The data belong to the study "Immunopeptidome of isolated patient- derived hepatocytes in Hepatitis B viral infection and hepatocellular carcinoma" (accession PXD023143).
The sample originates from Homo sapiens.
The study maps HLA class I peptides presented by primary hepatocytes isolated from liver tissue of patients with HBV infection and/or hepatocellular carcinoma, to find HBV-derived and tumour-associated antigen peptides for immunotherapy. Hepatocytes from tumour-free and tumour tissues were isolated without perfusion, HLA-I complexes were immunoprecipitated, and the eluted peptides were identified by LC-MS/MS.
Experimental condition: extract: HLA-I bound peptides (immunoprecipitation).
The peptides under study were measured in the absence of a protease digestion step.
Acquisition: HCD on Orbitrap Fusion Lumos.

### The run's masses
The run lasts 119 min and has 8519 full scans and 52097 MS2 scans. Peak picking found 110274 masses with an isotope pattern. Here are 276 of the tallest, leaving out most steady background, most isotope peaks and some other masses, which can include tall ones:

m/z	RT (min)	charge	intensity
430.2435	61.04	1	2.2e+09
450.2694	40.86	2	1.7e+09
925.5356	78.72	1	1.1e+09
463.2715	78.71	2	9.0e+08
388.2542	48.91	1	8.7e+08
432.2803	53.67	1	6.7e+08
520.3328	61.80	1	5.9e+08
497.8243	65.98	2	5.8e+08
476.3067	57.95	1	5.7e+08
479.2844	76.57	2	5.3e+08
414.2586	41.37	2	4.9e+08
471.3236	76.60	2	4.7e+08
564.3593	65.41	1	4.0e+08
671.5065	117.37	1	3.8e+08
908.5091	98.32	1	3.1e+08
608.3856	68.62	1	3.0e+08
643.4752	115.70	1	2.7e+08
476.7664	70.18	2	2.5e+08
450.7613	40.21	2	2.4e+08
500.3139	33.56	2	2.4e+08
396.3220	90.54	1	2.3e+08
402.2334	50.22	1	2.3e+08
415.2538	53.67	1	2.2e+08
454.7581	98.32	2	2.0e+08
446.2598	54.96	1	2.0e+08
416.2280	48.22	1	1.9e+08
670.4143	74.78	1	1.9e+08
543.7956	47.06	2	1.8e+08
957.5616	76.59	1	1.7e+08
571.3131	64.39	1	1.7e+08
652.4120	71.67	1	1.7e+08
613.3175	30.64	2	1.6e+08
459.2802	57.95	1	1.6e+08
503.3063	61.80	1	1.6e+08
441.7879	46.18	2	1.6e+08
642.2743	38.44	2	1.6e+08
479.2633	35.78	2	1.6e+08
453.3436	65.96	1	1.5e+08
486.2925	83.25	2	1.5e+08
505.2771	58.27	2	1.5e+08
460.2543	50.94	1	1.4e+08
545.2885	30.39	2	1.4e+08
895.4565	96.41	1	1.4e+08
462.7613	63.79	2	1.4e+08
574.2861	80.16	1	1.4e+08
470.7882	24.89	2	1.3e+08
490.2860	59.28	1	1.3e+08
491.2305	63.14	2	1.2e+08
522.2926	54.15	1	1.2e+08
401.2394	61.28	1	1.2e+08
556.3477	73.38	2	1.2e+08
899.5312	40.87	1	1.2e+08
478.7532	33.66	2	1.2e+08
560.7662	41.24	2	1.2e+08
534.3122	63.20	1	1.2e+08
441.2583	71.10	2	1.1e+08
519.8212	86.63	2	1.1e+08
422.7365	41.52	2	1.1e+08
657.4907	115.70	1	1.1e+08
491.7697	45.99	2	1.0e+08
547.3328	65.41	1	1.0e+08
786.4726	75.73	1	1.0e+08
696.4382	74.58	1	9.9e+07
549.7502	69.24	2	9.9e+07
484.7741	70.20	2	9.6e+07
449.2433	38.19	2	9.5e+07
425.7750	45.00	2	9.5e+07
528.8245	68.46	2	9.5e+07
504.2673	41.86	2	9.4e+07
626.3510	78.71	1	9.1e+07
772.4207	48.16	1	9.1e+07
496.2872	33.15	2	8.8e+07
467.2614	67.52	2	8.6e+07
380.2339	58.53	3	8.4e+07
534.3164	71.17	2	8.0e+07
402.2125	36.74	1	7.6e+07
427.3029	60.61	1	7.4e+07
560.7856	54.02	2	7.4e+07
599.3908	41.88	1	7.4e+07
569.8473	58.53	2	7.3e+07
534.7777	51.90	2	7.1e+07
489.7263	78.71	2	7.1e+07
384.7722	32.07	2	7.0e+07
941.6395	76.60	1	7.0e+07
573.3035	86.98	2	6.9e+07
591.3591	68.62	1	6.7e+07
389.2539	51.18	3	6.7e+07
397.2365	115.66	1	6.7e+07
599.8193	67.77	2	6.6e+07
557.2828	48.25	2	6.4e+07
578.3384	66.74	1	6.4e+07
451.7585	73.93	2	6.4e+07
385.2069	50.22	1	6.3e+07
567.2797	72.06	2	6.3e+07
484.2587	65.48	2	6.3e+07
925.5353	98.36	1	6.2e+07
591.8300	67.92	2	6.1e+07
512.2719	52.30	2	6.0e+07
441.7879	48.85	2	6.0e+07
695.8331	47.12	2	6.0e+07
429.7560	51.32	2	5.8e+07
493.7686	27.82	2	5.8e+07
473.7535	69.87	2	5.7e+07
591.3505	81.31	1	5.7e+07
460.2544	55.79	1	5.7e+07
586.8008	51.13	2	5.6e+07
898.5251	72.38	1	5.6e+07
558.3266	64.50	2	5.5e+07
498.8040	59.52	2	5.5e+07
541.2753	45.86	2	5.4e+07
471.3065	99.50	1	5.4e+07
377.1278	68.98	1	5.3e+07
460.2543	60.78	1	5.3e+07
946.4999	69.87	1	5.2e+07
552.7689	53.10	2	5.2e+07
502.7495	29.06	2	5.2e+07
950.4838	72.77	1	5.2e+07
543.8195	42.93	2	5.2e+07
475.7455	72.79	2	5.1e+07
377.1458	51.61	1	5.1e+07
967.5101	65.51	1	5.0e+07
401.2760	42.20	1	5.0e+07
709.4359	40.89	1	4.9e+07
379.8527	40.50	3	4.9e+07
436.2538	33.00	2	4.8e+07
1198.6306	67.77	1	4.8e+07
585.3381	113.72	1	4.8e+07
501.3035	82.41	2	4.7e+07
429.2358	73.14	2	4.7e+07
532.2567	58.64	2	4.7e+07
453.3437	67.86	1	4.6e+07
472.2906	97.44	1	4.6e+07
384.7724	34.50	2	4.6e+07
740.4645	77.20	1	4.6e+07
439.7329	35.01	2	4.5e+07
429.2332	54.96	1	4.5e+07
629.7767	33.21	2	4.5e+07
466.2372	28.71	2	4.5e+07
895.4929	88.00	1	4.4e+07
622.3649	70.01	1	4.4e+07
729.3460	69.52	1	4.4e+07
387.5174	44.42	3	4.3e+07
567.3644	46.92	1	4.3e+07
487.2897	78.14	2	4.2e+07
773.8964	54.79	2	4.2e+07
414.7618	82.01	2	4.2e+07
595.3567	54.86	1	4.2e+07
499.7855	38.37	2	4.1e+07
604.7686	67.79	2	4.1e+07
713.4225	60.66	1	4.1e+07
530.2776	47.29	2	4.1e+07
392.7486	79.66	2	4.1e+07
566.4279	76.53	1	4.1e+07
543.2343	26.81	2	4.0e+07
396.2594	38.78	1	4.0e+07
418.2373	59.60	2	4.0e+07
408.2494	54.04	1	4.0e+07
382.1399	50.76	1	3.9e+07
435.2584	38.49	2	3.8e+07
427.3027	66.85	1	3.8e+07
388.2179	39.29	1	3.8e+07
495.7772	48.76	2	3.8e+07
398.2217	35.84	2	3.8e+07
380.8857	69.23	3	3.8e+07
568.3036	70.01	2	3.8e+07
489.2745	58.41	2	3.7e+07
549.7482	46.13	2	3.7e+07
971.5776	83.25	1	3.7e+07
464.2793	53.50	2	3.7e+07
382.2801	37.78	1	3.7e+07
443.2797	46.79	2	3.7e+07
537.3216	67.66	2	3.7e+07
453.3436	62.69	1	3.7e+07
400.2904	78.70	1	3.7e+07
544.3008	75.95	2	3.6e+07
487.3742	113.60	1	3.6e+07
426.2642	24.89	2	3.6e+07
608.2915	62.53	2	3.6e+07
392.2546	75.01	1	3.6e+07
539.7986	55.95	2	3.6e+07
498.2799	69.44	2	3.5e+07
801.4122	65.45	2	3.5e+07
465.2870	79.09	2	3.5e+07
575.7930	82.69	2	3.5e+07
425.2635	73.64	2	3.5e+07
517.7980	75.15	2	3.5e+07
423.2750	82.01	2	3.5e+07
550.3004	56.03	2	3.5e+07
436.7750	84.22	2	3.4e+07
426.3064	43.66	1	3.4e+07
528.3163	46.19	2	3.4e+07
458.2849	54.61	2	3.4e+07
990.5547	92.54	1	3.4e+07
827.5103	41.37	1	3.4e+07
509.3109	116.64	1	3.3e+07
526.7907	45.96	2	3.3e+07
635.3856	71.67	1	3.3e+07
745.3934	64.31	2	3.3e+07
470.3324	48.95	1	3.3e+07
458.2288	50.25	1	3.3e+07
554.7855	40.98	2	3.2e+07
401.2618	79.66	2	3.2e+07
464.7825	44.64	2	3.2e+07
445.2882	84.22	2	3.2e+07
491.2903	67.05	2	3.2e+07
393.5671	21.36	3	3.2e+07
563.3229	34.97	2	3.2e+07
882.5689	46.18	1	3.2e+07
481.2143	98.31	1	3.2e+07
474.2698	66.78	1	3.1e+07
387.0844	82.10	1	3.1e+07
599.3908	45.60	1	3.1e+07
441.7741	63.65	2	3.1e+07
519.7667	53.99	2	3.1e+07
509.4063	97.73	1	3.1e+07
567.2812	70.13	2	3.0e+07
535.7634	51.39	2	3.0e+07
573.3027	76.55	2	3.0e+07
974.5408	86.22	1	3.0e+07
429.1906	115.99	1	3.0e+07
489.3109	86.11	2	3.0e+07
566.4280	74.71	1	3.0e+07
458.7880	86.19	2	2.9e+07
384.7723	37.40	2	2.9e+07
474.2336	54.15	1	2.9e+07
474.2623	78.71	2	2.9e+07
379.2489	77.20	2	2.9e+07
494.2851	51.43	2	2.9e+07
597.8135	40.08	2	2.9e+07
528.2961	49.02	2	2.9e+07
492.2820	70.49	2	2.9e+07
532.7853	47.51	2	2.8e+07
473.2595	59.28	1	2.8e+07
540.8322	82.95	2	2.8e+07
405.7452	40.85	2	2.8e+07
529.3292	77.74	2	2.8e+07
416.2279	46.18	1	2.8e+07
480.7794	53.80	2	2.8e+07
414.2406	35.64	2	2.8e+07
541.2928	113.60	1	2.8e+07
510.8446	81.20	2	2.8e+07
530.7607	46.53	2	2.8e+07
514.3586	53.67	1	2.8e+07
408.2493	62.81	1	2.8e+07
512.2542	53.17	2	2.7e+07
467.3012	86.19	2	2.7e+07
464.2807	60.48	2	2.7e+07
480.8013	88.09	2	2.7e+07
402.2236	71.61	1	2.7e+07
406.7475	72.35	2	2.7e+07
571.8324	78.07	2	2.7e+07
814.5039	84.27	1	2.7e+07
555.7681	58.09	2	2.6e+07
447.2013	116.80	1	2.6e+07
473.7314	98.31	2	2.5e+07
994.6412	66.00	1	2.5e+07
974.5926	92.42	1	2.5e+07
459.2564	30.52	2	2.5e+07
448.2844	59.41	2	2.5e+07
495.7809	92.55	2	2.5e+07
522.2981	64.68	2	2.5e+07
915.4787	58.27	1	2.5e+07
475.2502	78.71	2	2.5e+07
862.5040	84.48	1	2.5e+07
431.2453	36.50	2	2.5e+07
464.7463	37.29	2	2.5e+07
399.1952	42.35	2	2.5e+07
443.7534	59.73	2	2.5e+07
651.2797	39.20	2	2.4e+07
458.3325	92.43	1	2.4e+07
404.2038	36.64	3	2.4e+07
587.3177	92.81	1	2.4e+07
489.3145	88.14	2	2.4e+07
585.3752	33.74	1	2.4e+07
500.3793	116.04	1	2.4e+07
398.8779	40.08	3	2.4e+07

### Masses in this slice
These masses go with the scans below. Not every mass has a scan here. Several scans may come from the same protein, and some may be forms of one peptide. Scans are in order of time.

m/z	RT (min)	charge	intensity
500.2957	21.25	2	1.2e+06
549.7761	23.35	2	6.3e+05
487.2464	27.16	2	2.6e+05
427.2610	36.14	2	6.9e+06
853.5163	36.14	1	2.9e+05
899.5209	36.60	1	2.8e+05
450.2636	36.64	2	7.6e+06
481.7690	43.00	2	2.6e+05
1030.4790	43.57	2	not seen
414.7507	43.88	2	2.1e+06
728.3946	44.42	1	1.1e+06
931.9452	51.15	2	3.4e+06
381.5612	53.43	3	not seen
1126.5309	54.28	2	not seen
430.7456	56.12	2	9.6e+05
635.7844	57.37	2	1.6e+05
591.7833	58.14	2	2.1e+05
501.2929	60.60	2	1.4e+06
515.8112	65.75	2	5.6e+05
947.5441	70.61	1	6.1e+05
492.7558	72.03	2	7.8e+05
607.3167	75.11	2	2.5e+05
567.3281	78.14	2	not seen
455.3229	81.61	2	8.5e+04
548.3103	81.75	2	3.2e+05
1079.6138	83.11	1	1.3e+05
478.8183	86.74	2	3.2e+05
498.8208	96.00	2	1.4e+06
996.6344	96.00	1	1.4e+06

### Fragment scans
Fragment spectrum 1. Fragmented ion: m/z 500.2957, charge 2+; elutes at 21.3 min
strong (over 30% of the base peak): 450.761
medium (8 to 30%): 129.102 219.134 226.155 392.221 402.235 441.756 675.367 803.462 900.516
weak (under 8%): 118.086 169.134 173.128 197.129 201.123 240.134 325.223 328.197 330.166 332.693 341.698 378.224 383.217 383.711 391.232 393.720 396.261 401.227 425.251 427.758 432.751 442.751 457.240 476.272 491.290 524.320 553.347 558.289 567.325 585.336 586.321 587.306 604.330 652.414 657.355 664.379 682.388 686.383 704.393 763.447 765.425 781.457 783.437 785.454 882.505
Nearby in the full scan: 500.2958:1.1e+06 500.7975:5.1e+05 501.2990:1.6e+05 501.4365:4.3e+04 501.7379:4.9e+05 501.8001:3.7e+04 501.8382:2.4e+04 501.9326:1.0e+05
Peaks accounted for:
y1: 118.086
a2: 169.134
b2: 197.129
y2-H2O: 201.123
y2: 219.134
internal-PK: 226.155
b3: 325.223
internal-KAQ: 328.197
y3-H2O: 330.166
b7++: 391.232
y7-NH3++: 393.720
b4: 396.261
y7++: 402.235
internal-PKAQ: 425.251
b8-H2O++: 432.751
b8++: 441.756
y8++: 450.761
internal-AQKE: 457.240
y4: 476.272
p-H2O++: 491.290
b5: 524.320
internal-PKAQK: 553.347
y5-H2O: 586.321
y5-NH3: 587.306
y5: 604.330
b6: 652.414
y6-H2O: 657.355
y6: 675.367
internal-PKAQKE: 682.388
b7-H2O: 763.447
b7: 781.457
y7-H2O: 785.454
y7: 803.462
b8: 882.505
y8: 900.516
Matches:
1. VPKAQKETV	99%

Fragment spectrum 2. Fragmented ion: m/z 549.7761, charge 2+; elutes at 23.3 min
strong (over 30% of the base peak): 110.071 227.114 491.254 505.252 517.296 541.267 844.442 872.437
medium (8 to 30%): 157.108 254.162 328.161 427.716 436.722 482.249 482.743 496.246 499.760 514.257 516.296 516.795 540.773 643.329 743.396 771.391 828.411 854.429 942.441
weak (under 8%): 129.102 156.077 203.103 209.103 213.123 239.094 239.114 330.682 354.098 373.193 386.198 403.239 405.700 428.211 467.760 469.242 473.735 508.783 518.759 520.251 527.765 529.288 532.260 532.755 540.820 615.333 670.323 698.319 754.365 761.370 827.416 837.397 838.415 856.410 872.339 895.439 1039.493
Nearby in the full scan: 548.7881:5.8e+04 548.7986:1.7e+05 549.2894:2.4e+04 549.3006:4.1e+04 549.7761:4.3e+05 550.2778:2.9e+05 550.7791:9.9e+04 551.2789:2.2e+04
Peaks accounted for:
imm H: 110.071
y2-H2O: 209.103
y2: 227.114
internal-TH: 239.114
b2: 254.162
y3: 328.161
b6++: 386.198
b7-H2O++: 427.716
b7-NH3++: 428.211
b7++: 436.722
b8-H2O++: 496.246
b8++: 505.252
b4: 529.288
p-H2O++: 540.773
p-NH3++: 541.267
a5: 615.333
b5: 643.329
y6: 698.319
a6: 743.396
b6-NH3: 754.365
b6: 771.391
a7: 844.442
b7-H2O: 854.429
b7: 872.437
y8: 942.441
Matches:
1. RPFQNQTHA	99%

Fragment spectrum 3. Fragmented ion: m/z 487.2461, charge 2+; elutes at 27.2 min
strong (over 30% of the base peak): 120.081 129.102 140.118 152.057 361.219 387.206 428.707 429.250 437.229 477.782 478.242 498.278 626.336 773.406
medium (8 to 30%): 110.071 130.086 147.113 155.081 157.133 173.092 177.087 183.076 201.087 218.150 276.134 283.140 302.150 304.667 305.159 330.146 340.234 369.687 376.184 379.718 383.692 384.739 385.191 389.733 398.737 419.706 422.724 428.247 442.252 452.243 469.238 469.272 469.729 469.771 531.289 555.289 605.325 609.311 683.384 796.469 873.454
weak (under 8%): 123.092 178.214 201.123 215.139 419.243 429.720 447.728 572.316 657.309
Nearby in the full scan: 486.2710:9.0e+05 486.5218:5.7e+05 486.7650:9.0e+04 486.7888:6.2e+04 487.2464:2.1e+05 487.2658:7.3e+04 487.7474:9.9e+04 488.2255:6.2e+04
Peaks accounted for:
imm H: 110.071
imm F: 120.081
a2: 173.092
b2-H2O: 183.076
b2: 201.087
internal-FQ: 276.134
y5-H2O++: 304.667
y5-NH3++: 305.159
b3-H2O: 330.146
y3: 361.219
b6-H2O++: 376.184
b6++: 385.191
y6++: 387.206
y7++: 422.724
b7++: 428.707
p-H2O++: 478.242
y4: 498.278
y5-NH3: 609.311
y5: 626.336
y6: 773.406
Matches:
1. EAFQHRSV	99%

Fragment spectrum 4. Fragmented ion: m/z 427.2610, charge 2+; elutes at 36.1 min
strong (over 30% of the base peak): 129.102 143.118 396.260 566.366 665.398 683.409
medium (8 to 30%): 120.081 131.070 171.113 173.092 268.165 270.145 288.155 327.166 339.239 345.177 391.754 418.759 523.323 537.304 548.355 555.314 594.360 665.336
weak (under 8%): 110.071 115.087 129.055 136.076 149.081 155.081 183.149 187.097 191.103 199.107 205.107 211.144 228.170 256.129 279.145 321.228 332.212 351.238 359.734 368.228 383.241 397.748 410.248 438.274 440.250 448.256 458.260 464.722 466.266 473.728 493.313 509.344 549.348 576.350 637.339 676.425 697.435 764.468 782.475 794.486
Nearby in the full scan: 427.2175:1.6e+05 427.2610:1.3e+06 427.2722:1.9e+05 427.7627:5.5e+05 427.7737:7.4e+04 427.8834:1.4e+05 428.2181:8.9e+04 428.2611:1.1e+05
Peaks accounted for:
a2: 143.118
internal-GP: 155.081
b2: 171.113
y2-H2O: 173.092
internal-PL-CO: 183.149
y2: 191.103
internal-PT: 199.107
internal-PL: 211.144
internal-VK: 228.170
internal-GPT: 256.129
internal-PLG: 268.165
y3-H2O: 270.145
y3: 288.155
y4-H2O: 327.166
b7++: 332.212
internal-KPL: 339.239
y4: 345.177
b4: 396.260
y5-H2O: 440.250
y5: 458.260
internal-PLGPT: 466.266
b5: 509.344
y6-H2O: 537.304
b6-H2O: 548.355
y6: 555.314
b6: 566.366
y7-H2O: 665.398
y7: 683.409
b8: 764.468
y8: 782.475
Matches:
1. AVKPLGPTA	99%

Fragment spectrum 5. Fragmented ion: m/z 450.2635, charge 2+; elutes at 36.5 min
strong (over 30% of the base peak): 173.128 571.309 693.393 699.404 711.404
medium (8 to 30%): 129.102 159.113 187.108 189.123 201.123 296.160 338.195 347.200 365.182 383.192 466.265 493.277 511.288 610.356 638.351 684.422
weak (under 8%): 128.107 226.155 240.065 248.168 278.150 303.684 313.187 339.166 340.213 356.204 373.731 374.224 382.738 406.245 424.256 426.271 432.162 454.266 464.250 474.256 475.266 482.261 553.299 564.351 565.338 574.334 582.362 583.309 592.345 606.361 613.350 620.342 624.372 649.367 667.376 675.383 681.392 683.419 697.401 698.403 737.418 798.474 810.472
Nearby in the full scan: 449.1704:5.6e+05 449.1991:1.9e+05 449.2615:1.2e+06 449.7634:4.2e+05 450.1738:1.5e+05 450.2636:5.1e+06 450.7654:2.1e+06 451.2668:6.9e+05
Peaks accounted for:
internal-SV-CO: 159.113
a2: 173.128
internal-SV: 187.108
y2: 189.123
b2: 201.123
internal-KP: 226.155
internal-PPT-H2O: 278.150
internal-PPT: 296.160
b6-H2O++: 303.684
b7-H2O++: 347.200
b7++: 356.204
internal-PPTS: 383.192
internal-KPPT: 424.256
b4: 426.271
y5: 474.256
internal-PPTSV: 482.261
y6-H2O: 553.299
y6: 571.309
b6-H2O: 606.361
b6: 624.372
y7-H2O: 681.392
b7-H2O: 693.393
y7: 699.404
b7: 711.404
y8: 798.474
b8: 810.472
Matches:
1. TVKPPTSVA	99%

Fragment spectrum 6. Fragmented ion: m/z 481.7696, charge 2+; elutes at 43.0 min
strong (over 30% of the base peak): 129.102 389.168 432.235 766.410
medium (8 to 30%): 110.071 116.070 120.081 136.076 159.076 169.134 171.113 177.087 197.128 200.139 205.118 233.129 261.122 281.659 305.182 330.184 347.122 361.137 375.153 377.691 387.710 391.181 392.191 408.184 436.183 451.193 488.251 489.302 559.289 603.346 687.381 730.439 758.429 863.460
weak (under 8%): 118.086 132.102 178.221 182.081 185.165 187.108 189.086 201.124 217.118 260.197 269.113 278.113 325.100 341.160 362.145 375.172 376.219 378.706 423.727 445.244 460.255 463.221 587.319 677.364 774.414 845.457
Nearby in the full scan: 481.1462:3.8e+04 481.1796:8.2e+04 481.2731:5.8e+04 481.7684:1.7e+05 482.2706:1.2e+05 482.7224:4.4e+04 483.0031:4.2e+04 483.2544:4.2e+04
Peaks accounted for:
imm Y: 136.076
y2-H2O: 159.076
a2: 169.134
y2: 177.087
b2: 197.128
y3: 305.182
y4: 376.219
y8++: 432.235
internal-PYNL: 488.251
y5: 489.302
internal-PYNLA: 559.289
b5: 587.319
y6: 603.346
internal-PYNLAK: 687.381
y7: 766.410
y8-H2O: 845.457
y8: 863.460
Matches:
1. VPYNLAKSA	99%

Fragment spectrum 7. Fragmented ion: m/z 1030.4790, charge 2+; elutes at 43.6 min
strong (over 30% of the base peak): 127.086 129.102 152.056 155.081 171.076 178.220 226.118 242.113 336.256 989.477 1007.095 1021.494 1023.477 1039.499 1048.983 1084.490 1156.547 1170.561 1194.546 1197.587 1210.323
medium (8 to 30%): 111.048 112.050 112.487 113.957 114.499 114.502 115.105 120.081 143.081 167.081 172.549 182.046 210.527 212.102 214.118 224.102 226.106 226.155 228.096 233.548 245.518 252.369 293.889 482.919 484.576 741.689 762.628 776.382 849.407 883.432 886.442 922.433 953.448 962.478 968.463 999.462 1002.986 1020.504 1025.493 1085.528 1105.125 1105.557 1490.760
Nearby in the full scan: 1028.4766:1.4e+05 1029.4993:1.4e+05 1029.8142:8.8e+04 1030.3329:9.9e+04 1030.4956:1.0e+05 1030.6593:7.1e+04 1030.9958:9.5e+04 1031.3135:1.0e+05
Peaks accounted for: no ion series assigned
Matches: no peptide assigned

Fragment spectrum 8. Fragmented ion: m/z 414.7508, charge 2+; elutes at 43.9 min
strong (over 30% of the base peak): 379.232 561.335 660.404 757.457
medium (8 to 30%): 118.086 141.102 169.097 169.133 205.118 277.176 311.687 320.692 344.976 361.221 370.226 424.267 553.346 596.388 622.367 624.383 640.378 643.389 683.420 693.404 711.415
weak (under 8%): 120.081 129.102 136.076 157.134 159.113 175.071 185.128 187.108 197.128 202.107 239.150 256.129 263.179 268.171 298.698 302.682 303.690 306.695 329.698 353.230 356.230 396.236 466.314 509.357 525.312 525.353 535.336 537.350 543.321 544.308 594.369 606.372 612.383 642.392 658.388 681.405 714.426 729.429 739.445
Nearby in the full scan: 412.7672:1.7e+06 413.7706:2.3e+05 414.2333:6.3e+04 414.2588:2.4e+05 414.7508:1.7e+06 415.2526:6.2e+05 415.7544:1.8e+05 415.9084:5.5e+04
Peaks accounted for:
y1: 118.086
a2: 141.102
b2: 169.097
internal-PV-CO: 169.133
internal-SS: 175.071
y2-H2O: 187.108
internal-PV: 197.128
y2: 205.118
b6-H2O++: 303.690
internal-PVR: 353.230
y7-H2O++: 370.226
y7++: 379.232
b4: 424.267
internal-PVRL: 466.314
a5: 509.357
b5: 537.350
y5-H2O: 543.321
y5-NH3: 544.308
internal-PVRLS: 553.346
y5: 561.335
a6: 596.388
b6-H2O: 606.372
b6: 624.383
internal-PVRLSS: 640.378
y6-H2O: 642.392
y6: 660.404
a7: 683.420
b7-H2O: 693.404
b7: 711.415
y7-H2O: 739.445
y7: 757.457
Matches:
1. APVRLSSV	99%

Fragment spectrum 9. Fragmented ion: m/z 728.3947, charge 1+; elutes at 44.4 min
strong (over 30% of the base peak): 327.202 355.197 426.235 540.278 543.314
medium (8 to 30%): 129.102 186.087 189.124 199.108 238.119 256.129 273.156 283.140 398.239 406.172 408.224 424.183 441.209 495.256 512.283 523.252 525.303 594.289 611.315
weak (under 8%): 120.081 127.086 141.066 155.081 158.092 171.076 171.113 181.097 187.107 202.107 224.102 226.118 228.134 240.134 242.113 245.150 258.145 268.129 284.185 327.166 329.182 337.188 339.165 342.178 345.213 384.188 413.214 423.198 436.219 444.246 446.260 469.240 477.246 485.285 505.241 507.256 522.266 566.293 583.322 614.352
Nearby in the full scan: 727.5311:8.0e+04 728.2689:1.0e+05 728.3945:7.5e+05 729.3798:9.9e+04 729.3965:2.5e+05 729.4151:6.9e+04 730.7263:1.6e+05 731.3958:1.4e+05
Peaks accounted for:
a2: 158.092
y2-H2O: 171.113
b2: 186.087
y2: 189.124
internal-GVA: 228.134
internal-PTG-H2O: 238.119
internal-TGV-H2O: 240.134
internal-PTG: 256.129
internal-TGV: 258.145
b3: 283.140
internal-APTG: 327.166
y4-H2O: 327.202
internal-TGVA: 329.182
y4: 345.213
internal-PTGV: 355.197
b4: 384.188
a5: 413.214
b5-H2O: 423.198
b5-NH3: 424.183
internal-PTGVA: 426.235
b5: 441.209
y5: 446.260
a6: 512.283
b6-H2O: 522.266
b6-NH3: 523.252
y6-H2O: 525.303
b6: 540.278
y6: 543.314
a7: 583.322
b7-NH3: 594.289
b7: 611.315
y7: 614.352
Matches:
1. NAPTGVAV	99%

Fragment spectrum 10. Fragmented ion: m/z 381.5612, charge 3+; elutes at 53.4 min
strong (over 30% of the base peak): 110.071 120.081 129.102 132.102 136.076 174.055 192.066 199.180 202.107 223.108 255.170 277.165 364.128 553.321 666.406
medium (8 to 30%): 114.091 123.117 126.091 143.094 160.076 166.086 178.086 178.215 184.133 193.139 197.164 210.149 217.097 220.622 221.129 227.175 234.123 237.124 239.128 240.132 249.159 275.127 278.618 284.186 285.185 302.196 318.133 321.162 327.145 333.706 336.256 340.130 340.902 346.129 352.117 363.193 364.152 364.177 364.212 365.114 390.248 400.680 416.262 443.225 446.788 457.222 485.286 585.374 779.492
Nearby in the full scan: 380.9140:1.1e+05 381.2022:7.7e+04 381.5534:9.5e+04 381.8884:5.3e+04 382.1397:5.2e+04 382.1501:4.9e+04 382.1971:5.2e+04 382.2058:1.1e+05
Peaks accounted for:
imm H: 110.071
y1-H2O: 114.091
y1: 132.102
imm Y: 136.076
a2: 223.108
y4++: 277.165
y5++: 333.706
b6++: 364.212
y6++: 390.248
y3: 416.262
y7++: 446.788
y4: 553.321
y5: 666.406
y6: 779.492
Matches:
1. SYLIIHQRI	50%
2. SYLLIHQRI	50%

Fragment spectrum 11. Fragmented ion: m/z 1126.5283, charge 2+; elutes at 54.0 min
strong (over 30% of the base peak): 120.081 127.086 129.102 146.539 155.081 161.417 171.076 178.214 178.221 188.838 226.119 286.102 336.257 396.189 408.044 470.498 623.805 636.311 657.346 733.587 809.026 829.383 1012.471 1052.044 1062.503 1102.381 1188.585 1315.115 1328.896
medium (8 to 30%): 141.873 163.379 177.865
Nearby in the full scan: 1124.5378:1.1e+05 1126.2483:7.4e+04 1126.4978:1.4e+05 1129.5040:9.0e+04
Peaks accounted for: no ion series assigned
Matches: unknown

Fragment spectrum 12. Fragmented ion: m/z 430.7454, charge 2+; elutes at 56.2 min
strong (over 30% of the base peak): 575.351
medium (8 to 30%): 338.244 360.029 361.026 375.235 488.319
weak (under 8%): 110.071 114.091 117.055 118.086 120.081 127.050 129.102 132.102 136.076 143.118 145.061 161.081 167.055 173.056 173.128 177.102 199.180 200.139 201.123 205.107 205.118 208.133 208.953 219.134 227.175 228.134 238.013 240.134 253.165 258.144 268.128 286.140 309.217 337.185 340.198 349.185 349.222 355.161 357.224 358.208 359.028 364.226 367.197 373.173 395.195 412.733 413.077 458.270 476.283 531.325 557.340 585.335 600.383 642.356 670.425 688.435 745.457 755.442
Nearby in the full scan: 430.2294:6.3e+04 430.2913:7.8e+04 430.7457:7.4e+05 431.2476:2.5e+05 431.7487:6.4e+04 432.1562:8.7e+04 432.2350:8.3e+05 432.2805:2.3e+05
Peaks accounted for:
y1: 118.086
a2: 145.061
b2: 173.056
y2-H2O: 201.123
y2: 219.134
a3: 258.144
b3-H2O: 268.128
b3: 286.140
b4-H2O: 355.161
y3-H2O: 357.224
y3-NH3: 358.208
y7-H2O++: 364.226
b4: 373.173
y3: 375.235
internal-SLRT: 458.270
y4: 488.319
y5-H2O: 557.340
y5: 575.351
b6: 642.356
y6-H2O: 670.425
y6: 688.435
y7: 745.457
Matches:
1. DGLSLRTV	99%

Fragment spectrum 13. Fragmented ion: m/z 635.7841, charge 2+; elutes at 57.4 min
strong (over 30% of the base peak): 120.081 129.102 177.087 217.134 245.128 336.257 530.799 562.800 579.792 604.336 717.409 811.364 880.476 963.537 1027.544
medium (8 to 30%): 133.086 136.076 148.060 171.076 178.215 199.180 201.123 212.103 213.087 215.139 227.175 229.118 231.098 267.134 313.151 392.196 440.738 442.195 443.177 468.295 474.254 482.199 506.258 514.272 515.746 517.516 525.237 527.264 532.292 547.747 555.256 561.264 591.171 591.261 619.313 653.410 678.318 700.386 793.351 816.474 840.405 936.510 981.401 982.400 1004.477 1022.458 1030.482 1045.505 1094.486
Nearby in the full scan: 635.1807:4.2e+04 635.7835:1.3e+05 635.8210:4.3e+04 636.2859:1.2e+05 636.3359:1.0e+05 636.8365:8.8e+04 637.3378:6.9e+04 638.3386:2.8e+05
Peaks accounted for: no ion series assigned
Matches: unknown

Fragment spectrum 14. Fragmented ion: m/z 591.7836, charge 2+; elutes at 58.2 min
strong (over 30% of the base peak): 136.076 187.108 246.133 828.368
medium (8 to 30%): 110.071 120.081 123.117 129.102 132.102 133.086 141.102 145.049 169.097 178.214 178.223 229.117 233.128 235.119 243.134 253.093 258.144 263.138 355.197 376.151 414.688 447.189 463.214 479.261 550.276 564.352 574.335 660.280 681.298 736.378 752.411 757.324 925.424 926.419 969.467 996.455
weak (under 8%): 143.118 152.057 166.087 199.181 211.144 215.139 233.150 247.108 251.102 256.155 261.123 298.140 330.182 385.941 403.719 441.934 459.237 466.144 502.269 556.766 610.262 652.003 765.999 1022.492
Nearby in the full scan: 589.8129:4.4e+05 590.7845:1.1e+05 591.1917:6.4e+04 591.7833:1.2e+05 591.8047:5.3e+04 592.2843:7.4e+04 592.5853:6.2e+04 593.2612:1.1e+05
Peaks accounted for:
imm H: 110.071
imm F: 120.081
imm Y: 136.076
a2: 141.102
b2: 169.097
y2: 187.108
internal-PY-CO: 233.128
internal-PH: 235.119
y3: 258.144
internal-PY: 261.123
y4: 355.197
internal-PYD: 376.151
b7++: 414.688
b4: 447.189
b8++: 463.214
y5: 502.269
internal-PHFPA: 550.276
internal-PYDPH: 610.262
b6: 681.298
y7: 736.378
b7: 828.368
b8: 925.424
b9: 996.455
Matches:
1. APYDPHFPAPA	99%

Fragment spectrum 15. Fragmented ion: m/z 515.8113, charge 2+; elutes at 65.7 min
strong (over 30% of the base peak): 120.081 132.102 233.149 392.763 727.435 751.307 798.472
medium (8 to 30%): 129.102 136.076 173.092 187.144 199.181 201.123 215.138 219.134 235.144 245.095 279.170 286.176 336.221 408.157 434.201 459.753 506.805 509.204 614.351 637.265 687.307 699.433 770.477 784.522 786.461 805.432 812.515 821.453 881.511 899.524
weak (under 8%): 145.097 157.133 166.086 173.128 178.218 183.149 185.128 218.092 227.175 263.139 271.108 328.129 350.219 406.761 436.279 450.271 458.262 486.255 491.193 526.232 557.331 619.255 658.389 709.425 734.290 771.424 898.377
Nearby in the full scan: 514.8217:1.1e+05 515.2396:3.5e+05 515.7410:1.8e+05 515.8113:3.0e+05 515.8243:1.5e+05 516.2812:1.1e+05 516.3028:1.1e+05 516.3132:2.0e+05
Peaks accounted for:
y1: 132.102
y2-H2O: 215.138
y2: 233.149
b5++: 279.170
y3-H2O: 286.176
b4: 458.262
p-H2O++: 506.805
b5: 557.331
b6: 614.351
b7-H2O: 709.425
b7: 727.435
a8: 770.477
y8-H2O: 771.424
b8: 798.472
b9-H2O: 881.511
b9: 899.524
Matches:
1. KLTDVGIATL	99%

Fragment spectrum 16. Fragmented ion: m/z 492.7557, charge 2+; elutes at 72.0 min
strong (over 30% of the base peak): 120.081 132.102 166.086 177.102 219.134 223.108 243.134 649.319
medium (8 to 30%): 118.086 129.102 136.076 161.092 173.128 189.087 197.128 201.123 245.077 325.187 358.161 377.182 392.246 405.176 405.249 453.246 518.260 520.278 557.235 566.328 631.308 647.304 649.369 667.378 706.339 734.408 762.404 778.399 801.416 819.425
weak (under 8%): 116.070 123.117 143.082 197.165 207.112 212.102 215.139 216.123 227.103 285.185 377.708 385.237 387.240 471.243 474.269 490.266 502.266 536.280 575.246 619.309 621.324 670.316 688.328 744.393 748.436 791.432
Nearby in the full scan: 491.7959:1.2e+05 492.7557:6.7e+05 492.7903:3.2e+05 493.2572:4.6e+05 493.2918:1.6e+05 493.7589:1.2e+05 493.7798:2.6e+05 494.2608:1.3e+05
Peaks accounted for:
imm F: 120.081
imm Y: 136.076
y1: 166.086
internal-EL-CO: 215.139
y2: 223.108
internal-EL: 243.134
internal-DE: 245.077
internal-LDE: 358.161
b3-H2O: 387.240
b3: 405.249
internal-LDEL: 471.243
b4-H2O: 502.266
b4: 520.278
a5: 621.324
b5-H2O: 631.308
b5: 649.319
a6: 734.408
b6-H2O: 744.393
b6: 762.404
a7: 791.432
b7-H2O: 801.416
b7: 819.425
Matches:
1. KYLDELGF	99%

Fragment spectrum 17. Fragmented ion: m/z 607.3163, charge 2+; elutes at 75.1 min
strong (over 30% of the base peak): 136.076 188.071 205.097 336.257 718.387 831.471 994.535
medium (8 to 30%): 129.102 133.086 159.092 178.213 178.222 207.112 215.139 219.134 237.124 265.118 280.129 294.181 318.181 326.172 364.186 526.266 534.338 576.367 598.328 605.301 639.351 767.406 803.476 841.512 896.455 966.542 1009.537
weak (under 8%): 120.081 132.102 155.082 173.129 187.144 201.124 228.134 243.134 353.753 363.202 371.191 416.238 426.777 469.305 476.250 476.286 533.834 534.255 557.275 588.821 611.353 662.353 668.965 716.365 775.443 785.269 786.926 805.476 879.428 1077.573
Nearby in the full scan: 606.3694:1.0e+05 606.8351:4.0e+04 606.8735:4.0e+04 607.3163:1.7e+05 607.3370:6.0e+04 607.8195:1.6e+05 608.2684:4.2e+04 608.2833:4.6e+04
Peaks accounted for:
imm Y: 136.076
imm W: 159.092
y1: 205.097
a2: 207.112
y2: 318.181
b3: 363.202
internal-IQE: 371.191
b4: 526.266
internal-YIQE: 534.255
y4-H2O: 557.275
a5: 611.353
b5: 639.351
b6: 767.406
b7-NH3: 879.428
b7: 896.455
b8: 1009.537
Matches:
1. AYKYIQELW	95%

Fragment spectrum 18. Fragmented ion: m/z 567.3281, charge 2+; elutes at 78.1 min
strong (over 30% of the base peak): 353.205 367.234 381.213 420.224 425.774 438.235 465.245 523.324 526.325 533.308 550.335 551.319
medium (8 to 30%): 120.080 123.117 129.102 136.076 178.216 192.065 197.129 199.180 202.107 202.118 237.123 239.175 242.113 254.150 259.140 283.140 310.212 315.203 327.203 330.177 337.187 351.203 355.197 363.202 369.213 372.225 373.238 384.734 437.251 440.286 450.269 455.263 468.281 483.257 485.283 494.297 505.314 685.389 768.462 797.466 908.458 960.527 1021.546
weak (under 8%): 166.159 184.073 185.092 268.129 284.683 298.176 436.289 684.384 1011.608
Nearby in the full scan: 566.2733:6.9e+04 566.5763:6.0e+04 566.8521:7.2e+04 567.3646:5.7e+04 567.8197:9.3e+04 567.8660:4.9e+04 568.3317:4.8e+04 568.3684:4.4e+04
Peaks accounted for: no ion series assigned
Matches: unknown
Several fragments fit a peptide of similar m/z: ILDRWIYGV (2+), giving b5 684.384, b6 797.466, y7 908.458, b7 960.527, y8 1021.546

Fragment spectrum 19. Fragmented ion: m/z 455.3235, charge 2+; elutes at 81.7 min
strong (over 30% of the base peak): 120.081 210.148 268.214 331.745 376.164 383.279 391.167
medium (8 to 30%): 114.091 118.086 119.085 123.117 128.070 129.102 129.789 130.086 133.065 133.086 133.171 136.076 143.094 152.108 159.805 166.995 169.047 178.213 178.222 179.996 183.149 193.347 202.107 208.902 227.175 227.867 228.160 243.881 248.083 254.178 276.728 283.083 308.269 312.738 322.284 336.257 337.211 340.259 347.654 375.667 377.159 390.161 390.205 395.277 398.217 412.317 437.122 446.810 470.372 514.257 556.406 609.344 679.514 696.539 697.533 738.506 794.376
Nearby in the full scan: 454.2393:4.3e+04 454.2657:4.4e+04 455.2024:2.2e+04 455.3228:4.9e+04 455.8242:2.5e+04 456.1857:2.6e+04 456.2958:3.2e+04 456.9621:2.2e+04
Peaks accounted for: no ion series assigned
Matches: no peptide assigned

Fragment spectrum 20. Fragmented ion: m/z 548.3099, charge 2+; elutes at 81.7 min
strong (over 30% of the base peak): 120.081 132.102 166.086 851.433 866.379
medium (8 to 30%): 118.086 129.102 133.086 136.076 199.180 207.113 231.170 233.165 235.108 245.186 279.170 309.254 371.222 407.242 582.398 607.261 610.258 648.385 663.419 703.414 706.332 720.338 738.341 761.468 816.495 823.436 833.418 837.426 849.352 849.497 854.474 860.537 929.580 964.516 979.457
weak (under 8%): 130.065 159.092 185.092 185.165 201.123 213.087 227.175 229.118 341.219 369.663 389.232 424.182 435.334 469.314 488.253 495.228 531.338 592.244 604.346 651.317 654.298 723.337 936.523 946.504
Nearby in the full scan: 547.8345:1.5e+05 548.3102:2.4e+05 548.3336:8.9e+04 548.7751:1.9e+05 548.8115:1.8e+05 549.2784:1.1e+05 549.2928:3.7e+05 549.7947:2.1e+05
Peaks accounted for:
y1: 132.102
imm Y: 136.076
y2-H2O: 227.175
y2: 245.186
b4: 488.253
b5: 651.317
b6-H2O: 720.338
a7: 823.436
b7-H2O: 833.418
b7: 851.433
a8: 936.523
b8-H2O: 946.504
b8: 964.516
Matches:
1. KIMDYSLLL	99%
Likely interfering peptide: DPPNWQQLV (2+), giving y1 118.086, b2 213.087, y2 231.170, b4 424.182, b5 610.258, b7 866.379, b8 979.457

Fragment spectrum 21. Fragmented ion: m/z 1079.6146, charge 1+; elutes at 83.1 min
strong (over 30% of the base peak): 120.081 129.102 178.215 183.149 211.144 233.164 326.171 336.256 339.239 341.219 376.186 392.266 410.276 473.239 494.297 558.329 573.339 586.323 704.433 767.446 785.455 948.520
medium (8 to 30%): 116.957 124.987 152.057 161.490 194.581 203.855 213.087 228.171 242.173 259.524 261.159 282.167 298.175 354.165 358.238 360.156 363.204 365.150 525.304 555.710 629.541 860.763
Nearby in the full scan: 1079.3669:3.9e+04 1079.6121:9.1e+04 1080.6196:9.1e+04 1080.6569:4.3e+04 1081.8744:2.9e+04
Peaks accounted for:
imm F: 120.081
a2: 233.164
b2: 261.159
internal-LDP: 326.171
internal-PIK: 339.239
internal-KAY: 363.204
b3: 376.186
internal-PIKA: 410.276
b4: 473.239
y4: 494.297
a5: 558.329
internal-PIKAY: 573.339
b5: 586.323
y6: 704.433
b7-H2O: 767.446
b7: 785.455
b8: 948.520
Matches:
1. FLDPIKAYL	99%

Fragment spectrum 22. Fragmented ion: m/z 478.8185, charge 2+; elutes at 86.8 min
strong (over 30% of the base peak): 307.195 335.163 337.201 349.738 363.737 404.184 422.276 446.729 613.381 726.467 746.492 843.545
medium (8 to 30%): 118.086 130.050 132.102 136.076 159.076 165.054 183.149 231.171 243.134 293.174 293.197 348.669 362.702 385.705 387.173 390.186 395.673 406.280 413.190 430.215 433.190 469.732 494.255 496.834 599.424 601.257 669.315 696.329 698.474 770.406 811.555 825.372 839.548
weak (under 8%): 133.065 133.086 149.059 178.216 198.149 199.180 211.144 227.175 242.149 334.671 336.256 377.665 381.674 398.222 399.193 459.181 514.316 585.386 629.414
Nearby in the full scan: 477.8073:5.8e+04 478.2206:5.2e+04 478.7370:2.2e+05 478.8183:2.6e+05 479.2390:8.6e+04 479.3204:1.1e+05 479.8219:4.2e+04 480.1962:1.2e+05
Peaks accounted for:
y1: 118.086
a2: 183.149
internal-LL-CO: 199.180
b2: 211.144
internal-LL: 227.175
y2: 231.171
b5++: 307.195
b6++: 363.737
y7++: 422.276
b4: 514.316
a5: 585.386
y5: 599.424
b5: 613.381
a6: 698.474
b6: 726.467
y6: 746.492
a7: 811.555
b7: 839.548
y7: 843.545
Matches:
1. LPFRVLLV	99%

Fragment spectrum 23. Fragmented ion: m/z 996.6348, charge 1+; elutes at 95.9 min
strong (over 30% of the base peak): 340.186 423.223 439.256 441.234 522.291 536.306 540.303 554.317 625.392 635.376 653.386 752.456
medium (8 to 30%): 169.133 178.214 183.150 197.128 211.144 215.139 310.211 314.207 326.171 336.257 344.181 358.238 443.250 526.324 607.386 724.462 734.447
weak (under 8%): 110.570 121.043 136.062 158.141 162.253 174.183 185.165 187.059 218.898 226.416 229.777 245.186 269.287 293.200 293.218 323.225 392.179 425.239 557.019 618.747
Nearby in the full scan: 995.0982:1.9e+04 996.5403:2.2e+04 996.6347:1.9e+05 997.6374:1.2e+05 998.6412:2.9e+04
Peaks accounted for:
a2: 169.133
b2: 197.128
y2: 245.186
b3: 310.211
internal-TIV: 314.207
internal-LET-H2O: 326.171
internal-PLE: 340.186
internal-LET: 344.181
b4: 439.256
internal-PLET: 441.234
internal-ETIV: 443.250
b5-H2O: 522.291
b5: 540.303
internal-PLETI: 554.317
a6: 625.392
b6-H2O: 635.376
b6: 653.386
a7: 724.462
b7-H2O: 734.447
b7: 752.456
Matches:
1. VPLETIVII	99%

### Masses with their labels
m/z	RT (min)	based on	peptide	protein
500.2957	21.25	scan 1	VPKAQKETV	EPB41
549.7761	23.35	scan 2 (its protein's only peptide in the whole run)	RPFQNQTHA	MAPK8 (or a close relative) (rests on one peptide)
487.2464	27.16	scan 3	EAFQHRSV	STAT6
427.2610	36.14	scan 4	AVKPLGPTA	PIP5K1C
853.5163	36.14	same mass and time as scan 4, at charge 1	AVKPLGPTA	PIP5K1C
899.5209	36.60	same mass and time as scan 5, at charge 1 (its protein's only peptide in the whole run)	TVKPPTSVA	TMEM123 (rests on one peptide)
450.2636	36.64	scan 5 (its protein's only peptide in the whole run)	TVKPPTSVA	TMEM123 (rests on one peptide)
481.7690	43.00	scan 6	VPYNLAKSA	RNF145
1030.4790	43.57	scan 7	unassigned	-
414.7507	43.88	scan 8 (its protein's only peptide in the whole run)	APVRLSSV	MTSS1 (rests on one peptide)
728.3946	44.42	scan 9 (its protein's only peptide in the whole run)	NAPTGVAV	TRIM2 (or a close relative) (rests on one peptide)
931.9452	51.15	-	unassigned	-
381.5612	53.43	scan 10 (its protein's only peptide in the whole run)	SYLIIHQRI (I or L uncertain)	ZNF397 (or a close relative) (rests on one peptide)
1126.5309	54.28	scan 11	unassigned	-
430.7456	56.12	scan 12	DGLSLRTV	RAD9A
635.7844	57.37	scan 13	unassigned	-
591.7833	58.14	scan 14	APYDPHFPAPA	ZNF710
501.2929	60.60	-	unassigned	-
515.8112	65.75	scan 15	KLTDVGIATL	ALPK2
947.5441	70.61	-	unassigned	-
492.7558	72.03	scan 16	KYLDELGF	HSD17B2
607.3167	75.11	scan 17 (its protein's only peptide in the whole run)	AYKYIQELW	RPL15 (rests on one peptide)
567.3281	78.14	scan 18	unassigned	-
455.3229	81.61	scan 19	unassigned	-
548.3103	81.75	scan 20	KIMDYSLLL	PIP5K1C (or a close relative)
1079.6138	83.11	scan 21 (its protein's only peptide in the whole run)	FLDPIKAYL	ADGRF5 (rests on one peptide)
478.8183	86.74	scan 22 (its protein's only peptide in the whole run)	LPFRVLLV	WDR54 (rests on one peptide)
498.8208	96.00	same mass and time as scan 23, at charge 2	VPLETIVII	RNF145
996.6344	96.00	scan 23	VPLETIVII	RNF145

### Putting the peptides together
- Scans 4 and 20: 2 peptides of Phosphatidylinositol 4-phosphate 5-kinase type-1 gamma (PIP5K1C, O60331). These scans cover residues 313-321 and 465-473 of its 668 residues. 1 of the peptides could also come from a close relative.
- Scans 6 and 23: 2 peptides of RING finger protein 145 (RNF145, Q96MT1). These scans cover residues 163-171 and 193-201 of its 663 residues.